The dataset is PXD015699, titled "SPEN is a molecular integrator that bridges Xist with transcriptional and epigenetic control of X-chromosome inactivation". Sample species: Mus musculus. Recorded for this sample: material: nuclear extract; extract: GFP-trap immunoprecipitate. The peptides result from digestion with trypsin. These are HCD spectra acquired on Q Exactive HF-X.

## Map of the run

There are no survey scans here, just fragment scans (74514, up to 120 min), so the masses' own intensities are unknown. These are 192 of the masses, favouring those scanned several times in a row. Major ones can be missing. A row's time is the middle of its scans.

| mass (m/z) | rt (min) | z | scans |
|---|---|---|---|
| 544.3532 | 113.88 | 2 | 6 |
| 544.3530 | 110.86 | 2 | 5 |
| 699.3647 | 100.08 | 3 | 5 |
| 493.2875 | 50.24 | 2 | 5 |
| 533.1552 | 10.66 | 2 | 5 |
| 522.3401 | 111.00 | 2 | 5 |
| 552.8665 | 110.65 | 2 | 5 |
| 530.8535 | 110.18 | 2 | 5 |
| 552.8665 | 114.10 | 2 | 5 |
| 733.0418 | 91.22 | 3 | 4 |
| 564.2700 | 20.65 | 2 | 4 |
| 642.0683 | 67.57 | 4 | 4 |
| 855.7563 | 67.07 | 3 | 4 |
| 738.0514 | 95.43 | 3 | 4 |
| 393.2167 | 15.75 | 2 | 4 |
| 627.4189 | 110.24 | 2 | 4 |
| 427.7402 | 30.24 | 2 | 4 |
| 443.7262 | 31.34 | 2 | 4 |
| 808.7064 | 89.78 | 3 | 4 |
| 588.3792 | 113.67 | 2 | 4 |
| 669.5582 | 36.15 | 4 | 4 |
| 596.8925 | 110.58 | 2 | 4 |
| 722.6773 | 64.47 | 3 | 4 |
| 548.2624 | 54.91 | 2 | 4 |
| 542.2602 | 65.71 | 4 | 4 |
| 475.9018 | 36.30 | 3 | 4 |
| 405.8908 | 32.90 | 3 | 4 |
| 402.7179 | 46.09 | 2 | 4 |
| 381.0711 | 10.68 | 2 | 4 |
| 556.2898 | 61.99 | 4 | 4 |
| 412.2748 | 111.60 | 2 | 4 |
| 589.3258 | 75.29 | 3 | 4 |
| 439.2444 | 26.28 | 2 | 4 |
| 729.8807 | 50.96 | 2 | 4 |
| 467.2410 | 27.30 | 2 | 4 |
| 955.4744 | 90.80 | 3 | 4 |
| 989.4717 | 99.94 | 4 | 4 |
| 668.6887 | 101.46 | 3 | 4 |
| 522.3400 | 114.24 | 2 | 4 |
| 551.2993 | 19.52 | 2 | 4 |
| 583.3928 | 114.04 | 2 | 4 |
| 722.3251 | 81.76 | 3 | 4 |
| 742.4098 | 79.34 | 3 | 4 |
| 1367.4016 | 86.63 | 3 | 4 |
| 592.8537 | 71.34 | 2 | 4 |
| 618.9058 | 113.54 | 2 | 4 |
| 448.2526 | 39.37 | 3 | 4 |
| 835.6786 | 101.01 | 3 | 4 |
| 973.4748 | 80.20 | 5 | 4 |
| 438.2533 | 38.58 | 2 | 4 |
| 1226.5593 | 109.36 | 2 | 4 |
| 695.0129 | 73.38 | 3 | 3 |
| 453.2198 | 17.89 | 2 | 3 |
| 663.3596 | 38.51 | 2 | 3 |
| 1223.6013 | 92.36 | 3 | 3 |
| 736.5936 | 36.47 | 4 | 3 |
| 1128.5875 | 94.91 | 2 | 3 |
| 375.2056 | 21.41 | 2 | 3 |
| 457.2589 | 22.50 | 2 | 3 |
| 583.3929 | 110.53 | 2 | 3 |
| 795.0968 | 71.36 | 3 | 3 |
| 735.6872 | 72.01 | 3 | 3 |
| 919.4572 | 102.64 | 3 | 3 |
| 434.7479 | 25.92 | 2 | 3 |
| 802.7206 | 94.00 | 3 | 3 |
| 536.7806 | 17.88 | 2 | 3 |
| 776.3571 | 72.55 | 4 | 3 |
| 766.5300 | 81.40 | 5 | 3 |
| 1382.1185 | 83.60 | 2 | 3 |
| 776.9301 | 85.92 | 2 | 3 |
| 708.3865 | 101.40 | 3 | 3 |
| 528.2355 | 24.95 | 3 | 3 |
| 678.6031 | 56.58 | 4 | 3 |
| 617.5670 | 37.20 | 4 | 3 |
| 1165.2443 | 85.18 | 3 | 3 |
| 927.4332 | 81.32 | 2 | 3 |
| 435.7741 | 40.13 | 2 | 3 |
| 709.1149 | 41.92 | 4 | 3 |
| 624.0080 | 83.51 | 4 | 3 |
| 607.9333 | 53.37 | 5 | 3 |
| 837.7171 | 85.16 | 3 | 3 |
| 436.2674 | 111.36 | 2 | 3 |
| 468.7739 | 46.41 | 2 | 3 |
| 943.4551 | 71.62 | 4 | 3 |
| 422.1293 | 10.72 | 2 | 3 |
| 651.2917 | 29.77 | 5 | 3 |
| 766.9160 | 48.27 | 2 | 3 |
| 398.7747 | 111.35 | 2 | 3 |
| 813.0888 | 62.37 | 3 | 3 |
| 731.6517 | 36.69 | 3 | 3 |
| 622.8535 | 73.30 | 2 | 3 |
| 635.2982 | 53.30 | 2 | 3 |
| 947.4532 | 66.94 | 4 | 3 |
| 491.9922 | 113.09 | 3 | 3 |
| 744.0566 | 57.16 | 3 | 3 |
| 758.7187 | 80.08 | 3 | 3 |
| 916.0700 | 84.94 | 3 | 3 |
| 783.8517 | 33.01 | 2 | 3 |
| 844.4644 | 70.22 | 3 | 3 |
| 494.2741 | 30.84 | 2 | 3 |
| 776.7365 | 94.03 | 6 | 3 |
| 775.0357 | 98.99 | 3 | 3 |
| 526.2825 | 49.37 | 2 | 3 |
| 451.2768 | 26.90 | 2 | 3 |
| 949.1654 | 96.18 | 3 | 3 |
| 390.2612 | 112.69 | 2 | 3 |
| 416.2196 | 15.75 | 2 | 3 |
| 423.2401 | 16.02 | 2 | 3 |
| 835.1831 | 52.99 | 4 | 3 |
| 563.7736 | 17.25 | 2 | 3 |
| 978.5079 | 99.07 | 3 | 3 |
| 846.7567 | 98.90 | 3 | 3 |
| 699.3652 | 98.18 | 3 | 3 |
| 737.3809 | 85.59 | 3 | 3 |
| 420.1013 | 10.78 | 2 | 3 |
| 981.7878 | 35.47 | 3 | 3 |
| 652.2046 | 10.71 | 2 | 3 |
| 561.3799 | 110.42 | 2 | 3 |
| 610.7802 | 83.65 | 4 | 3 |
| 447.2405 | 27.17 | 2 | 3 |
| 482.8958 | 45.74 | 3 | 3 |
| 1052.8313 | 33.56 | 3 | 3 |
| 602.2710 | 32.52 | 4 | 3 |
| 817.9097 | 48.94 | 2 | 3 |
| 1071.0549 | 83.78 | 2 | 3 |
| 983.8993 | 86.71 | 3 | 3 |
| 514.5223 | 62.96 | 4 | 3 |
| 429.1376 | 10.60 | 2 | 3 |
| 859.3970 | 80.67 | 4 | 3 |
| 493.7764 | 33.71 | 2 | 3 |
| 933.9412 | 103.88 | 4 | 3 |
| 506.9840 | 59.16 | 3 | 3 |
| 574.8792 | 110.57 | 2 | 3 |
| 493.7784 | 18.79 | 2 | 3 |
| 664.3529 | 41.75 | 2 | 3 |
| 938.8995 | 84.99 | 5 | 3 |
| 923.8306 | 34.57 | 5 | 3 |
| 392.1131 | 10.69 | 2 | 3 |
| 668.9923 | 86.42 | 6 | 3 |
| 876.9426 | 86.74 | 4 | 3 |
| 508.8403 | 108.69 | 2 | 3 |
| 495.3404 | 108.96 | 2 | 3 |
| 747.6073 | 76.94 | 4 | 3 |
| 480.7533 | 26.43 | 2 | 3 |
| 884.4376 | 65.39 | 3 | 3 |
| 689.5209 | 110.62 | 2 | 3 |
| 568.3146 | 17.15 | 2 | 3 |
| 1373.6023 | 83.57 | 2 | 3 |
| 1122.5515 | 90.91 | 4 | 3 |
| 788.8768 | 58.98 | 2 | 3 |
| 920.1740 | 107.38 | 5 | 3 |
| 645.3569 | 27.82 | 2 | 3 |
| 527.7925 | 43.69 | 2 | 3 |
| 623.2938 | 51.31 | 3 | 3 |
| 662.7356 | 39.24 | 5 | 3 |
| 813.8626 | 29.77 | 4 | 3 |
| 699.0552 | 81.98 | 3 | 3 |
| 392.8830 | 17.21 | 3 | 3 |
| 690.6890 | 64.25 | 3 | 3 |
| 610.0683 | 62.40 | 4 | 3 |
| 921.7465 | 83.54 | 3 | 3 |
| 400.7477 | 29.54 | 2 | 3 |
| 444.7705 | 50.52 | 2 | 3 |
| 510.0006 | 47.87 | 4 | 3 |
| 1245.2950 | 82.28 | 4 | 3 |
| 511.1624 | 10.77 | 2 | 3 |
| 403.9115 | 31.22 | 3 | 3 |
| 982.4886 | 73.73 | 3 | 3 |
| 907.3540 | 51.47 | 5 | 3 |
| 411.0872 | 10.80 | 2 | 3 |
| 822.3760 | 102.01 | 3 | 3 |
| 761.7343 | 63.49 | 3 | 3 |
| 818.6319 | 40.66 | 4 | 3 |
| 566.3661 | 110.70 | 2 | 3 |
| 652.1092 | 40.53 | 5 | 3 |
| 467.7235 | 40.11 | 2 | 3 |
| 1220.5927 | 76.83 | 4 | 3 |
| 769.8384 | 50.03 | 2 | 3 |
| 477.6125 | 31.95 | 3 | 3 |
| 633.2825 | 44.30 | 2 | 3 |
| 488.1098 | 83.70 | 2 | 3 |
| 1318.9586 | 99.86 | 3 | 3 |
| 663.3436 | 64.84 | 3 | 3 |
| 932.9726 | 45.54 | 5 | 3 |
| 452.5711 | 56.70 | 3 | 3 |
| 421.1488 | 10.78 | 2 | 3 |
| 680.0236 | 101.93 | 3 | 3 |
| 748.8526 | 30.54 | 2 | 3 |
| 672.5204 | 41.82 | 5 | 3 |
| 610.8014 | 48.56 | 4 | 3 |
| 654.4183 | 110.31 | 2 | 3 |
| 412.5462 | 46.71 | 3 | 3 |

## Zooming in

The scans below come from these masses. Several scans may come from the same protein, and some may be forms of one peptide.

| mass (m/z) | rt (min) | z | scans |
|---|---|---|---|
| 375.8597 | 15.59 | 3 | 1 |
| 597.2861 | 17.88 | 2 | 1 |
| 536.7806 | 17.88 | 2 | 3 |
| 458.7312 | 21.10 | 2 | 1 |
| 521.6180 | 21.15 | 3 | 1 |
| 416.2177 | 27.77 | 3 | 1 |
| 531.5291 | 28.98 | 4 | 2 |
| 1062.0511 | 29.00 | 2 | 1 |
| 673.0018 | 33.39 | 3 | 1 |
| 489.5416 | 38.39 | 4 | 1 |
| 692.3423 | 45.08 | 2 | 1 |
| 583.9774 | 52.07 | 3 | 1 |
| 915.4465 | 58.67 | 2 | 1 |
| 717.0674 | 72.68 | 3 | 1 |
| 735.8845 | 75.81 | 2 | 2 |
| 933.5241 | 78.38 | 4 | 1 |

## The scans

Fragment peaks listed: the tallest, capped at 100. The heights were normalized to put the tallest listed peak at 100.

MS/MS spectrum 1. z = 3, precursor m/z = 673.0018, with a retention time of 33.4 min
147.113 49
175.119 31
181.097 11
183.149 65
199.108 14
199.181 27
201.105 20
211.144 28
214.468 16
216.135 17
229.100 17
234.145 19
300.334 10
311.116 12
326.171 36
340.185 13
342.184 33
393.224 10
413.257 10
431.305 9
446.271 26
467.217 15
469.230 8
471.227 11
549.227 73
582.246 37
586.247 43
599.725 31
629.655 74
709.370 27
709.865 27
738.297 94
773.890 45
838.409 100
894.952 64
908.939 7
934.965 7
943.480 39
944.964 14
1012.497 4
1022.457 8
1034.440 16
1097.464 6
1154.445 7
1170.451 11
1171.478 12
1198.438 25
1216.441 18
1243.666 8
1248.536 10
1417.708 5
Explained peaks: y1 = 147.113, y2 = 234.145, y11 = 1243.666, y13^2 = 709.370, y14^2 = 773.890, y15^2 = 838.409, y16^2 = 894.952, y17^2 = 943.480, b2 = 229.100, b3 = 342.184, b4 = 471.227, y2-18 = 216.135, y17-17^2 = 934.965, a2 = 201.105, int PIE = 340.185, int PIEE = 469.230, y13^2 13C = 709.865
Best candidate: MPIEESSPEKVREEAASK 90%

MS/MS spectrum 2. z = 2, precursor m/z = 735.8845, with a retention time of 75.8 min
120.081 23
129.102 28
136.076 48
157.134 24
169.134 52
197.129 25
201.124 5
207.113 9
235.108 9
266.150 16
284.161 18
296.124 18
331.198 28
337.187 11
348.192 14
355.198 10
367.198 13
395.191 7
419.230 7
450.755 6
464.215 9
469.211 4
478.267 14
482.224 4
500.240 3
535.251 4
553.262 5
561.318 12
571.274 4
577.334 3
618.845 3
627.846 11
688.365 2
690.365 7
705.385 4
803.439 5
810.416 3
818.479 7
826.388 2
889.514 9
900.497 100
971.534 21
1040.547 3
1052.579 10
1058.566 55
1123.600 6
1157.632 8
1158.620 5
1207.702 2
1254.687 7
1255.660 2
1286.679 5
Explained peaks: y5 = 561.318, y6 = 690.365, y7 = 803.439, y8 = 900.497, y8^2 = 450.755, y9 = 971.534, y10 = 1058.566, y11 = 1157.632, y12 = 1254.687, y12^2 = 627.846, b5 = 500.240, b6 = 571.274, y10-18 = 1040.547, y12-18^2 = 618.845, b3-18 = 296.124, b4-18 = 395.191, b5-18 = 482.224, b6-18 = 553.262, int SPV-18 = 266.150, int SPV = 284.161, int PVSA = 355.198
Best candidate: ESPVSAPLEGLICR 99%

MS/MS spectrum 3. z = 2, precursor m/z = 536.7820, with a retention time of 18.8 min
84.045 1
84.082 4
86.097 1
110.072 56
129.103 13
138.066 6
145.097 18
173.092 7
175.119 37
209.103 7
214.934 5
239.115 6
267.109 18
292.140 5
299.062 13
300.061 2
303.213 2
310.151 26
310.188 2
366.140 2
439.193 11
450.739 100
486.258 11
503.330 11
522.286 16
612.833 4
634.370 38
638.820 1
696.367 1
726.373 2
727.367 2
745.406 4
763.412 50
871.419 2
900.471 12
Explained peaks: y1 = 175.119, y2 = 303.213, y4 = 503.330, y5 = 634.370, y6 = 763.412, y7 = 900.471, y7^2 = 450.739, y8^2 = 486.258, b2 = 173.092, b3 = 310.151, b4 = 439.193, y6-18 = 745.406, b3-18 = 292.140, a2 = 145.097, int AH = 209.103, int HE-28 = 239.115, int HE = 267.109, immonium E-18 = 84.045, immonium K-17 = 84.082, immonium L/I = 86.097, immonium H = 110.072
Best candidate: TAHEMSLKR 99%

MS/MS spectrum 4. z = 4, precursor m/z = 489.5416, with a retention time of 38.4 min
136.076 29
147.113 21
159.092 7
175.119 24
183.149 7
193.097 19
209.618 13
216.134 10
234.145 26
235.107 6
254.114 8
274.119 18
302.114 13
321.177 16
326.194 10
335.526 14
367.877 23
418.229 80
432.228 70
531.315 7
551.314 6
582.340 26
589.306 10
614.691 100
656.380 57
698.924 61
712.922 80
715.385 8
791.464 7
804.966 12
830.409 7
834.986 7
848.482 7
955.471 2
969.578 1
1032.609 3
Explained peaks: y1 = 147.113, y2 = 234.145, y3 = 321.177, y4 = 418.229, y4^2 = 209.618, y5 = 531.315, y10 = 1032.609, y16^3 = 582.340, y17^3 = 614.691, b12^2 = 656.380, b13^2 = 712.922, y2-18 = 216.134, a2 = 183.149
Best candidate: LPTTRPTRPPPPLIPSSK 99%

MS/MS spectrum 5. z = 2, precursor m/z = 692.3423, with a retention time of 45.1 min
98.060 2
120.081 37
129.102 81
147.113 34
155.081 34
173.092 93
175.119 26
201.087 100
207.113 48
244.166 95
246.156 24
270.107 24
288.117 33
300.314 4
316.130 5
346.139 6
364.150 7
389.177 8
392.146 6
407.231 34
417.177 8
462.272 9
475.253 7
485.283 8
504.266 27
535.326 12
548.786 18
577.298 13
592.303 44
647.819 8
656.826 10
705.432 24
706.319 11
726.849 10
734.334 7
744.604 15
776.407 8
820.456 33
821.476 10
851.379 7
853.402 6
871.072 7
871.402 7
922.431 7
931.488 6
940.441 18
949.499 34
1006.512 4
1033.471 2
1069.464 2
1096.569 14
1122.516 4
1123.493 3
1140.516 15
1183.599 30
Explained peaks: y1 = 147.113, y2 = 244.166, y3 = 407.231, y4 = 535.326, y6 = 705.432, y7 = 820.456, y8 = 949.499, y8^2 = 475.253, y9 = 1096.569, y9^2 = 548.786, y10 = 1183.599, y10^2 = 592.303, y11^2 = 656.826, b2 = 201.087, b3 = 288.117, b10 = 1140.516, y1-18 = 129.102, y8-18 = 931.488, y11-18^2 = 647.819, b3-18 = 270.107, b4-18 = 417.177, b10-18 = 1122.516, b10-17 = 1123.493, a2 = 173.092, int ESF-18 = 346.139, int ESF = 364.150, int FED = 392.146, int GLKY = 462.272, immonium F = 120.081
Best candidate: AESFEDGLKYPK 99%

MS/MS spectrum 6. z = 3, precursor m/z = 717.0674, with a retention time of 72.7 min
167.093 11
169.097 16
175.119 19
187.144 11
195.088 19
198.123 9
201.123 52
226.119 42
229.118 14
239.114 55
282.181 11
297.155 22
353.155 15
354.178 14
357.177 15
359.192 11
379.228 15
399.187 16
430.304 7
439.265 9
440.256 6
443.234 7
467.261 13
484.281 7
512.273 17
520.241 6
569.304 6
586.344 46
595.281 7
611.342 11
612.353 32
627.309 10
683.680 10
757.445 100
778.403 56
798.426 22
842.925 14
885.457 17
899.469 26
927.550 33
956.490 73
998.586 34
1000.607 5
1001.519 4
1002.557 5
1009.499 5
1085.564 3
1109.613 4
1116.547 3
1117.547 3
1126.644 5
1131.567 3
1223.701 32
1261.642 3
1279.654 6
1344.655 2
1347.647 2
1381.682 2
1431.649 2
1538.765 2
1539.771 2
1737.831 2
Explained peaks: y4 = 430.304, y7 = 757.445, y7^2 = 379.228, y9 = 927.550, y10 = 998.586, y11 = 1126.644, y12 = 1223.701, y12^2 = 612.353, b4 = 359.192, b14 = 1279.654, y11-17 = 1109.613, b7-18 = 627.309, b14-18 = 1261.642, int PAL = 282.181, int PQA = 297.155, int PQAG = 354.178, int PTEA = 399.187, int PQAGI = 467.261, int PTEAL = 512.273, int PTEALV = 611.342
Best candidate: GSITQGTPALPQAGIPTEALVK 90%
Probable co-eluting peptide: DLQYITISKEELSSGDSLSPDPWKR (4+), giving y1 = 175.119, b2 = 229.118, b3 = 357.177, b4 = 520.241, y4 = 586.344, y6 = 798.426, y7 = 885.457, y12 = 1344.655

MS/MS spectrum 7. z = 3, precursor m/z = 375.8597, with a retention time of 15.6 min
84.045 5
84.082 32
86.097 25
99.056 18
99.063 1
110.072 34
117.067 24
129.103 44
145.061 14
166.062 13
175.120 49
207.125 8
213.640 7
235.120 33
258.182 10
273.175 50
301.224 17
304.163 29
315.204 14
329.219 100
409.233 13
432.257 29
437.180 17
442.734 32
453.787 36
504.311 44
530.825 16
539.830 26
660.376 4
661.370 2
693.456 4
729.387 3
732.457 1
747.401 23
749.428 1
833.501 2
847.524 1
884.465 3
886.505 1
Explained peaks: y1 = 175.120, y2 = 304.163, y3 = 432.257, y4^2 = 273.175, y5 = 660.376, y6 = 747.401, y7 = 884.465, y7^2 = 442.734, b2 = 145.061, y6-18 = 729.387, a2 = 117.067, int PH-28 = 207.125, int PH = 235.120, int PHSD = 437.180, immonium E-18 = 84.045, immonium K-17 = 84.082, immonium L/I = 86.097, immonium H = 110.072
Best candidate: GSPHSDLKER 99%

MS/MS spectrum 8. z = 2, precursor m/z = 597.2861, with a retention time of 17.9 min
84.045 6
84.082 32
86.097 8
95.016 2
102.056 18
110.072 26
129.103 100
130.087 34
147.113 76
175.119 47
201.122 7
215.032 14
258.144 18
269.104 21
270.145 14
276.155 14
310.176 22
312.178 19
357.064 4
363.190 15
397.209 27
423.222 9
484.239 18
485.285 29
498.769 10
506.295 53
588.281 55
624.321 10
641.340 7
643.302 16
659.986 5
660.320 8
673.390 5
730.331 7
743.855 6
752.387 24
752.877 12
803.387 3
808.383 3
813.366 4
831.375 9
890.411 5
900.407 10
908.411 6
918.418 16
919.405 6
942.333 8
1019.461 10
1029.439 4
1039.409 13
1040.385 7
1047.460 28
Explained peaks: y1 = 147.113, y2 = 276.155, y3 = 363.190, y8 = 908.411, b5 = 643.302, b6 = 730.331, b7 = 831.375, b8 = 918.418, b9 = 1047.460, y1-18 = 129.103, y1-17 = 130.087, y2-18 = 258.144, y8-18 = 890.411, b7-18 = 813.366, b8-18 = 900.407, b9-18 = 1029.439, a1 = 102.056, a7 = 803.387, a9 = 1019.461, parent-18^2 = 588.281, immonium E-18 = 84.045, immonium K-17 = 84.082, immonium L/I = 86.097
Best candidate: ERDLESTSEK 99%

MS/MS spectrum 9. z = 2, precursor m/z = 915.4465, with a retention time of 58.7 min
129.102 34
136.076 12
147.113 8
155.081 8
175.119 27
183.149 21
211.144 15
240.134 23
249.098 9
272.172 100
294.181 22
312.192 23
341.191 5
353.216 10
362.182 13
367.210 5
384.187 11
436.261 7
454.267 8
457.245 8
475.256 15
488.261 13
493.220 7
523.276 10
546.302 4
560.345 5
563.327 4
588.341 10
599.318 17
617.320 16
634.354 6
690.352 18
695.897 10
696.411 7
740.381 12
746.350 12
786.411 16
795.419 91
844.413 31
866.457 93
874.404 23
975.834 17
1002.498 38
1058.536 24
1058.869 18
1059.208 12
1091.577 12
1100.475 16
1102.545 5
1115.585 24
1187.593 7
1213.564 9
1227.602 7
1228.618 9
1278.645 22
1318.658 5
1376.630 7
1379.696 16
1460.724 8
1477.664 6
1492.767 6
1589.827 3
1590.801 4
Explained peaks: y1 = 175.119, y2 = 272.172, y8 = 1100.475, y9 = 1213.564, y10 = 1376.630, y11 = 1477.664, y13^2 = 844.413, b3 = 240.134, b4 = 353.216, b5 = 454.267, b6 = 617.320, y3-98 = 341.191, y4-98 = 488.261, y6-98 = 746.350, y7-98 = 874.404, y8-98 = 1002.498, y9-98 = 1115.585, y10-98 = 1278.645, y11-98 = 1379.696, y11-98^2 = 690.352, y12-98 = 1492.767, y13-98 = 1589.827, y13-98^2 = 795.419, b5-18 = 436.261, b6-18 = 599.318, b13-98 = 1460.724, parent-98^2 = 866.457, int PL-28 = 183.149, int PL = 211.144, int PLT-18 = 294.181, int PLT = 312.192, int PLTY = 475.256, int PLTYI = 588.341, immonium Y = 136.076
Best candidate: AAPLTYIKQEEFS[+79.9663]PR 99%

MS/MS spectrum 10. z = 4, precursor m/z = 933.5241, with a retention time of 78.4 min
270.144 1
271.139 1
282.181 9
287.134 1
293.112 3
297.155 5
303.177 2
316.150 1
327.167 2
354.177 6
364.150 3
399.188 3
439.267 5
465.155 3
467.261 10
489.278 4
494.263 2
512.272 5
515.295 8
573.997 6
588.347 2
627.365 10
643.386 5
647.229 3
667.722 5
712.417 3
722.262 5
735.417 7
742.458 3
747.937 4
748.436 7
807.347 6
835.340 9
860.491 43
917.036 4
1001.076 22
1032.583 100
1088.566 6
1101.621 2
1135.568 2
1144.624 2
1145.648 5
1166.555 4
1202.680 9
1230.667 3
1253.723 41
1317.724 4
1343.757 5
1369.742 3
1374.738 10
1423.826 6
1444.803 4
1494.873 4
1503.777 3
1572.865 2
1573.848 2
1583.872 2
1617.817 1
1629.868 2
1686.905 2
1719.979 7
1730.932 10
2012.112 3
Explained peaks: y5 = 515.295, y6 = 643.386, y7 = 742.458, y12 = 1253.723, y12^2 = 627.365, y14 = 1423.826, y14^2 = 712.417, y15 = 1494.873, y15^2 = 747.937, y17 = 1719.979, y17^2 = 860.491, y17^3 = 573.997, y18^2 = 917.036, y20^2 = 1001.076, y20^3 = 667.722, y33^3 = 1101.621, y34^3 = 1144.624, b12 = 1230.667, b13 = 1343.757, b14 = 1444.803, b15 = 1572.865, b17 = 1730.932, b20 = 2012.112, b3-18 = 282.181, b5-18 = 512.272, a12 = 1202.680, int TPA = 270.144, int TQG = 287.134, int PQA = 297.155, int SVE = 316.150, int GTPA = 327.167, int PQAG = 354.177, int PTEA = 399.188, int PQAGI = 467.261
Best candidate: ISVETISSLRGSITQGTPALPQAGIPTEALVKGPVSR 90%

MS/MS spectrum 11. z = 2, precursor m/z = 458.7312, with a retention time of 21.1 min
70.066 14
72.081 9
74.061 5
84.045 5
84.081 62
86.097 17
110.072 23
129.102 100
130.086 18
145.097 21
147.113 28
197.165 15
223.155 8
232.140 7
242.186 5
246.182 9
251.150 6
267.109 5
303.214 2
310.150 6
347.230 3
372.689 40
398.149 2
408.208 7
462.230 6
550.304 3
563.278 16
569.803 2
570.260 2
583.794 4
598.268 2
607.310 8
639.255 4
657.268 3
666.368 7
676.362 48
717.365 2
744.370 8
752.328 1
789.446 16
Against scan 3, this peptide measures about 156.10 Da lighter. The peaks in common include that scan's b3. Shifted by that mass, divided by the ion's charge: that scan's y2 to 147.113 (y1 here), y4 to 347.230 (y3 here), y6 to 607.310 (y5 here), y7 to 744.370 (y6 here), y7^2 to 372.689 (y6^2 here).
Explained peaks: y1 = 147.113, y3 = 347.230, y5 = 607.310, y6 = 744.370, y6^2 = 372.689, y7^2 = 408.208, b3 = 310.150, b6 = 657.268, y1-18 = 129.102, y1-17 = 130.086, y2-18 = 242.186, b6-18 = 639.255, b7-18 = 752.328, a1 = 74.061, a2 = 145.097, int HEM = 398.149, immonium E-18 = 84.045, immonium K-17 = 84.081, immonium L/I = 86.097, immonium H = 110.072
Best candidate: TAHEMSLK 99%

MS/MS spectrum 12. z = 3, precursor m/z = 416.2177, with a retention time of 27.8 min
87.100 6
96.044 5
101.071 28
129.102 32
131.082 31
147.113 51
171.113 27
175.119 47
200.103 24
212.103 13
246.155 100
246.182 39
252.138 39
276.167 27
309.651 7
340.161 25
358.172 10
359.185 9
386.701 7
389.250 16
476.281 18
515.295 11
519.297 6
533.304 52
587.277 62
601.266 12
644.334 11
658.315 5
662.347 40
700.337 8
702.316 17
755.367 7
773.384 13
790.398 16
Explained peaks: y1 = 175.119, y2 = 276.167, y3 = 389.250, y4 = 476.281, y5 = 533.304, y6 = 662.347, y7 = 790.398, b5 = 358.172, y5-18 = 515.295, y6-18 = 644.334, y7-17 = 773.384, y7-18^2 = 386.701, b3-18 = 212.103, b5-18 = 340.161, a2 = 131.082, int AV = 171.113, int AGA = 200.103, immonium Q = 101.071
Best candidate: GTAGAVQEGSITR 99%

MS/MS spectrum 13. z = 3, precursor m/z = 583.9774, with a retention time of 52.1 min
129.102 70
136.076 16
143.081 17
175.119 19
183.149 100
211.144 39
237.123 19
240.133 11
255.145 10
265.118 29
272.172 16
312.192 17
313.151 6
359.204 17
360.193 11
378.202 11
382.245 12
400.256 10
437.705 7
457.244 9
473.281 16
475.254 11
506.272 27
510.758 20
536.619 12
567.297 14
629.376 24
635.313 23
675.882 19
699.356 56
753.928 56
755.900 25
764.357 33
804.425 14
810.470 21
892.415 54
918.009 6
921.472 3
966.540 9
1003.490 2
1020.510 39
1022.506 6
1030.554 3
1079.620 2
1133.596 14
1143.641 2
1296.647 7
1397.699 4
Against scan 9, this peptide measures about 79.97 Da lighter. Shared peaks include scan 9's b3, y1 and y2. Shifted by that mass, divided by the ion's charge: scan 9's y8 to 1020.510, y9 to 1133.596, y10 to 1296.647, y11 to 1397.699, y13^2 to 804.425.
Explained peaks: y1 = 175.119, y2 = 272.172, y3 = 359.204, y4 = 506.272, y5 = 635.313, y6 = 764.357, y7 = 892.415, y8 = 1020.510, y8^2 = 510.758, y9 = 1133.596, y9^2 = 567.297, y10 = 1296.647, y11 = 1397.699, y11^2 = 699.356, y12^2 = 755.900, y13^2 = 804.425, y13^3 = 536.619, b2 = 143.081, b3 = 240.133, y2-17 = 255.145, y7-18^2 = 437.705, y8-17 = 1003.490, int PL-28 = 183.149, int PL = 211.144, int TY-28 = 237.123, int TY = 265.118, int PLT = 312.192, int LTY-18 = 360.193, int LTY = 378.202, int PLTY = 475.254, immonium Y = 136.076
Best candidate: AAPLTYIKQEEFSPR 99%

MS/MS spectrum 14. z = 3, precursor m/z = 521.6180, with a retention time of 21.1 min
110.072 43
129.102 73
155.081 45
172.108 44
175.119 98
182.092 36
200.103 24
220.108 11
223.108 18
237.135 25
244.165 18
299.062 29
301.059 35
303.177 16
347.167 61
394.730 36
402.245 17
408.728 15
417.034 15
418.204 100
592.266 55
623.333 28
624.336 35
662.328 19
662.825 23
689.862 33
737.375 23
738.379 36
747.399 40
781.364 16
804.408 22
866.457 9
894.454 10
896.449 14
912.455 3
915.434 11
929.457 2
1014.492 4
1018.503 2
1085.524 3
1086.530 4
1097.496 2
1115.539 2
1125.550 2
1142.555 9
Explained peaks: y1 = 175.119, y6 = 747.399, y10 = 1125.550, y12^2 = 689.862, b8^2 = 408.728, b10 = 1018.503, y7-18 = 866.457, immonium H = 110.072
Best candidate: ALPRGSPHSDLKER 90%

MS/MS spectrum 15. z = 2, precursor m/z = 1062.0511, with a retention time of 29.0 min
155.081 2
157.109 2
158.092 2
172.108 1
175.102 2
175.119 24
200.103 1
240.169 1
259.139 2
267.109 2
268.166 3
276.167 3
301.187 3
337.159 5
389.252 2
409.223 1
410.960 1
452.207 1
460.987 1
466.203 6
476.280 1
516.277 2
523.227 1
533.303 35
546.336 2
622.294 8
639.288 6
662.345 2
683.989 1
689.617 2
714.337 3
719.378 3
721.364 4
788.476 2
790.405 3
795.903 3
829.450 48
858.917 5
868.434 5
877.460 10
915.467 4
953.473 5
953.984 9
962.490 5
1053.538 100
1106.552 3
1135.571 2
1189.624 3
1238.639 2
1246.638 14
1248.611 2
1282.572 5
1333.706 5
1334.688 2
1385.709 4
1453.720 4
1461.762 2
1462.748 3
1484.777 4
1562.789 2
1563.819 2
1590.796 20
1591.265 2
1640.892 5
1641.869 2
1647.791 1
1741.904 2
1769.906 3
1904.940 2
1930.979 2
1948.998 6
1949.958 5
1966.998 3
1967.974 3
Compared with scan 12, this peptide measures about 876.46 Da heavier. Shared peaks include scan 12's y1, y2, y3, y4, y5, y6 and y7.
Explained peaks: y1 = 175.119, y2 = 276.167, y3 = 389.252, y4 = 476.280, y5 = 533.303, y6 = 662.345, y7 = 790.405, y12 = 1189.624, y13 = 1246.638, y17^2 = 829.450, y19^2 = 962.490, b2 = 200.103, b3 = 337.159, b4 = 466.203, b5 = 523.227, b6 = 622.294, b7 = 721.364, b8 = 877.460, b11 = 1106.552, b14 = 1333.706, b15 = 1461.762, b16 = 1590.796, b16^2 = 795.903, b17 = 1647.791, b20 = 1948.998, y1-18 = 157.109, y1-17 = 158.092, y2-17 = 259.139, y5-17 = 516.277, y14-17 = 1385.709, y15-17 = 1484.777, y17-17 = 1640.892, y18-17 = 1769.906, y19-17^2 = 953.984, b18-18^2 = 858.917, b19-18^2 = 915.467, b20-18 = 1930.979, a2 = 172.108, parent-17^2 = 1053.538, int HE = 267.109
Best candidate: AQHEGVVRGTAGAVQEGSITR 99%

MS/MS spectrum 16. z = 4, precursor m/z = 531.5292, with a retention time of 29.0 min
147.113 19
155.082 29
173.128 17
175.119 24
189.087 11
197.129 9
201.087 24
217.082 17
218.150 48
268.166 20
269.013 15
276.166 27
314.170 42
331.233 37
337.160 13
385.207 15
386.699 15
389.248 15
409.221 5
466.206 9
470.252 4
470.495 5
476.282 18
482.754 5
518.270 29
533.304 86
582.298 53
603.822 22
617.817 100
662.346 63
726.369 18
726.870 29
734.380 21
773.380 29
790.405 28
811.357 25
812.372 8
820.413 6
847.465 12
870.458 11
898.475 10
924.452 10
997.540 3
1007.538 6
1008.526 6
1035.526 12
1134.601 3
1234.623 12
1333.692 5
The same neutral mass as scan 15, at another charge and at about the same time. Recurring here: scan 15's b14, y1, y2, y3, y4, y5, y6 and y7.
Explained peaks: y1 = 175.119, y2 = 276.166, y3 = 389.248, y4 = 476.282, y5 = 533.304, y6 = 662.346, y7 = 790.405, b3 = 337.160, b4 = 466.206, b10 = 1035.526, b10^2 = 518.270, b12^2 = 582.298, b13 = 1234.623, b13^2 = 617.817, b14 = 1333.692, y7-17 = 773.380, y7-18^2 = 386.699, a10 = 1007.538, int EGVV = 385.207
Best candidate: AQHEGVVRGTAGAVQEGSITR 99%

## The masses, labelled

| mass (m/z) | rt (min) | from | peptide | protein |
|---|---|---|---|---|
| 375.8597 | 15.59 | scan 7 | GSPHSDLKER | Ncor1 |
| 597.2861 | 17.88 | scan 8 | ERDLESTSEK | Ncor1 |
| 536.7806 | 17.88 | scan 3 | TAHEMSLKR | Ncor1 |
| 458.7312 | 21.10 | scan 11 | TAHEMSLK | Ncor1 |
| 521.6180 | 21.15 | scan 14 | ALPRGSPHSDLKER | Ncor1 |
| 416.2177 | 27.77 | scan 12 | GTAGAVQEGSITR | Ncor1 |
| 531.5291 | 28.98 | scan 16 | AQHEGVVRGTAGAVQEGSITR | Ncor1 |
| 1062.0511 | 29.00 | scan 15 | AQHEGVVRGTAGAVQEGSITR | Ncor1 |
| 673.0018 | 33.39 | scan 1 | MPIEESSPEKVREEAASK | Ncor1 |
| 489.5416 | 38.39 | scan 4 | LPTTRPTRPPPPLIPSSK | Ncor1 |
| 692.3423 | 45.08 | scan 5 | AESFEDGLKYPK | Ncor1 |
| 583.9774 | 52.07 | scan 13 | AAPLTYIKQEEFSPR | Ncor1 |
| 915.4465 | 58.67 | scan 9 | AAPLTYIKQEEFS[+79.9663]PR | Ncor1 |
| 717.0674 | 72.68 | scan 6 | GSITQGTPALPQAGIPTEALVK | Ncor1 |
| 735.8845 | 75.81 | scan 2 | ESPVSAPLEGLICR | Ncor1 |
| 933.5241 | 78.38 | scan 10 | ISVETISSLRGSITQGTPALPQAGIPTEALVKGPVSR | Ncor1 |

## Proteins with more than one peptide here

- Scans 1, 2, 3, 4, 5, 6, 7, 8, 9, 10, 11, 12, 13, 14, 15 and 16: 14 peptides of Nuclear receptor corepressor 1 (Ncor1, Q60974). These scans cover residues 857-866, 1036-1053, 1110-1124, 1137-1157, 1164-1218, 1248-1256, 1273-1300 and 1316-1327 of its 2453 residues.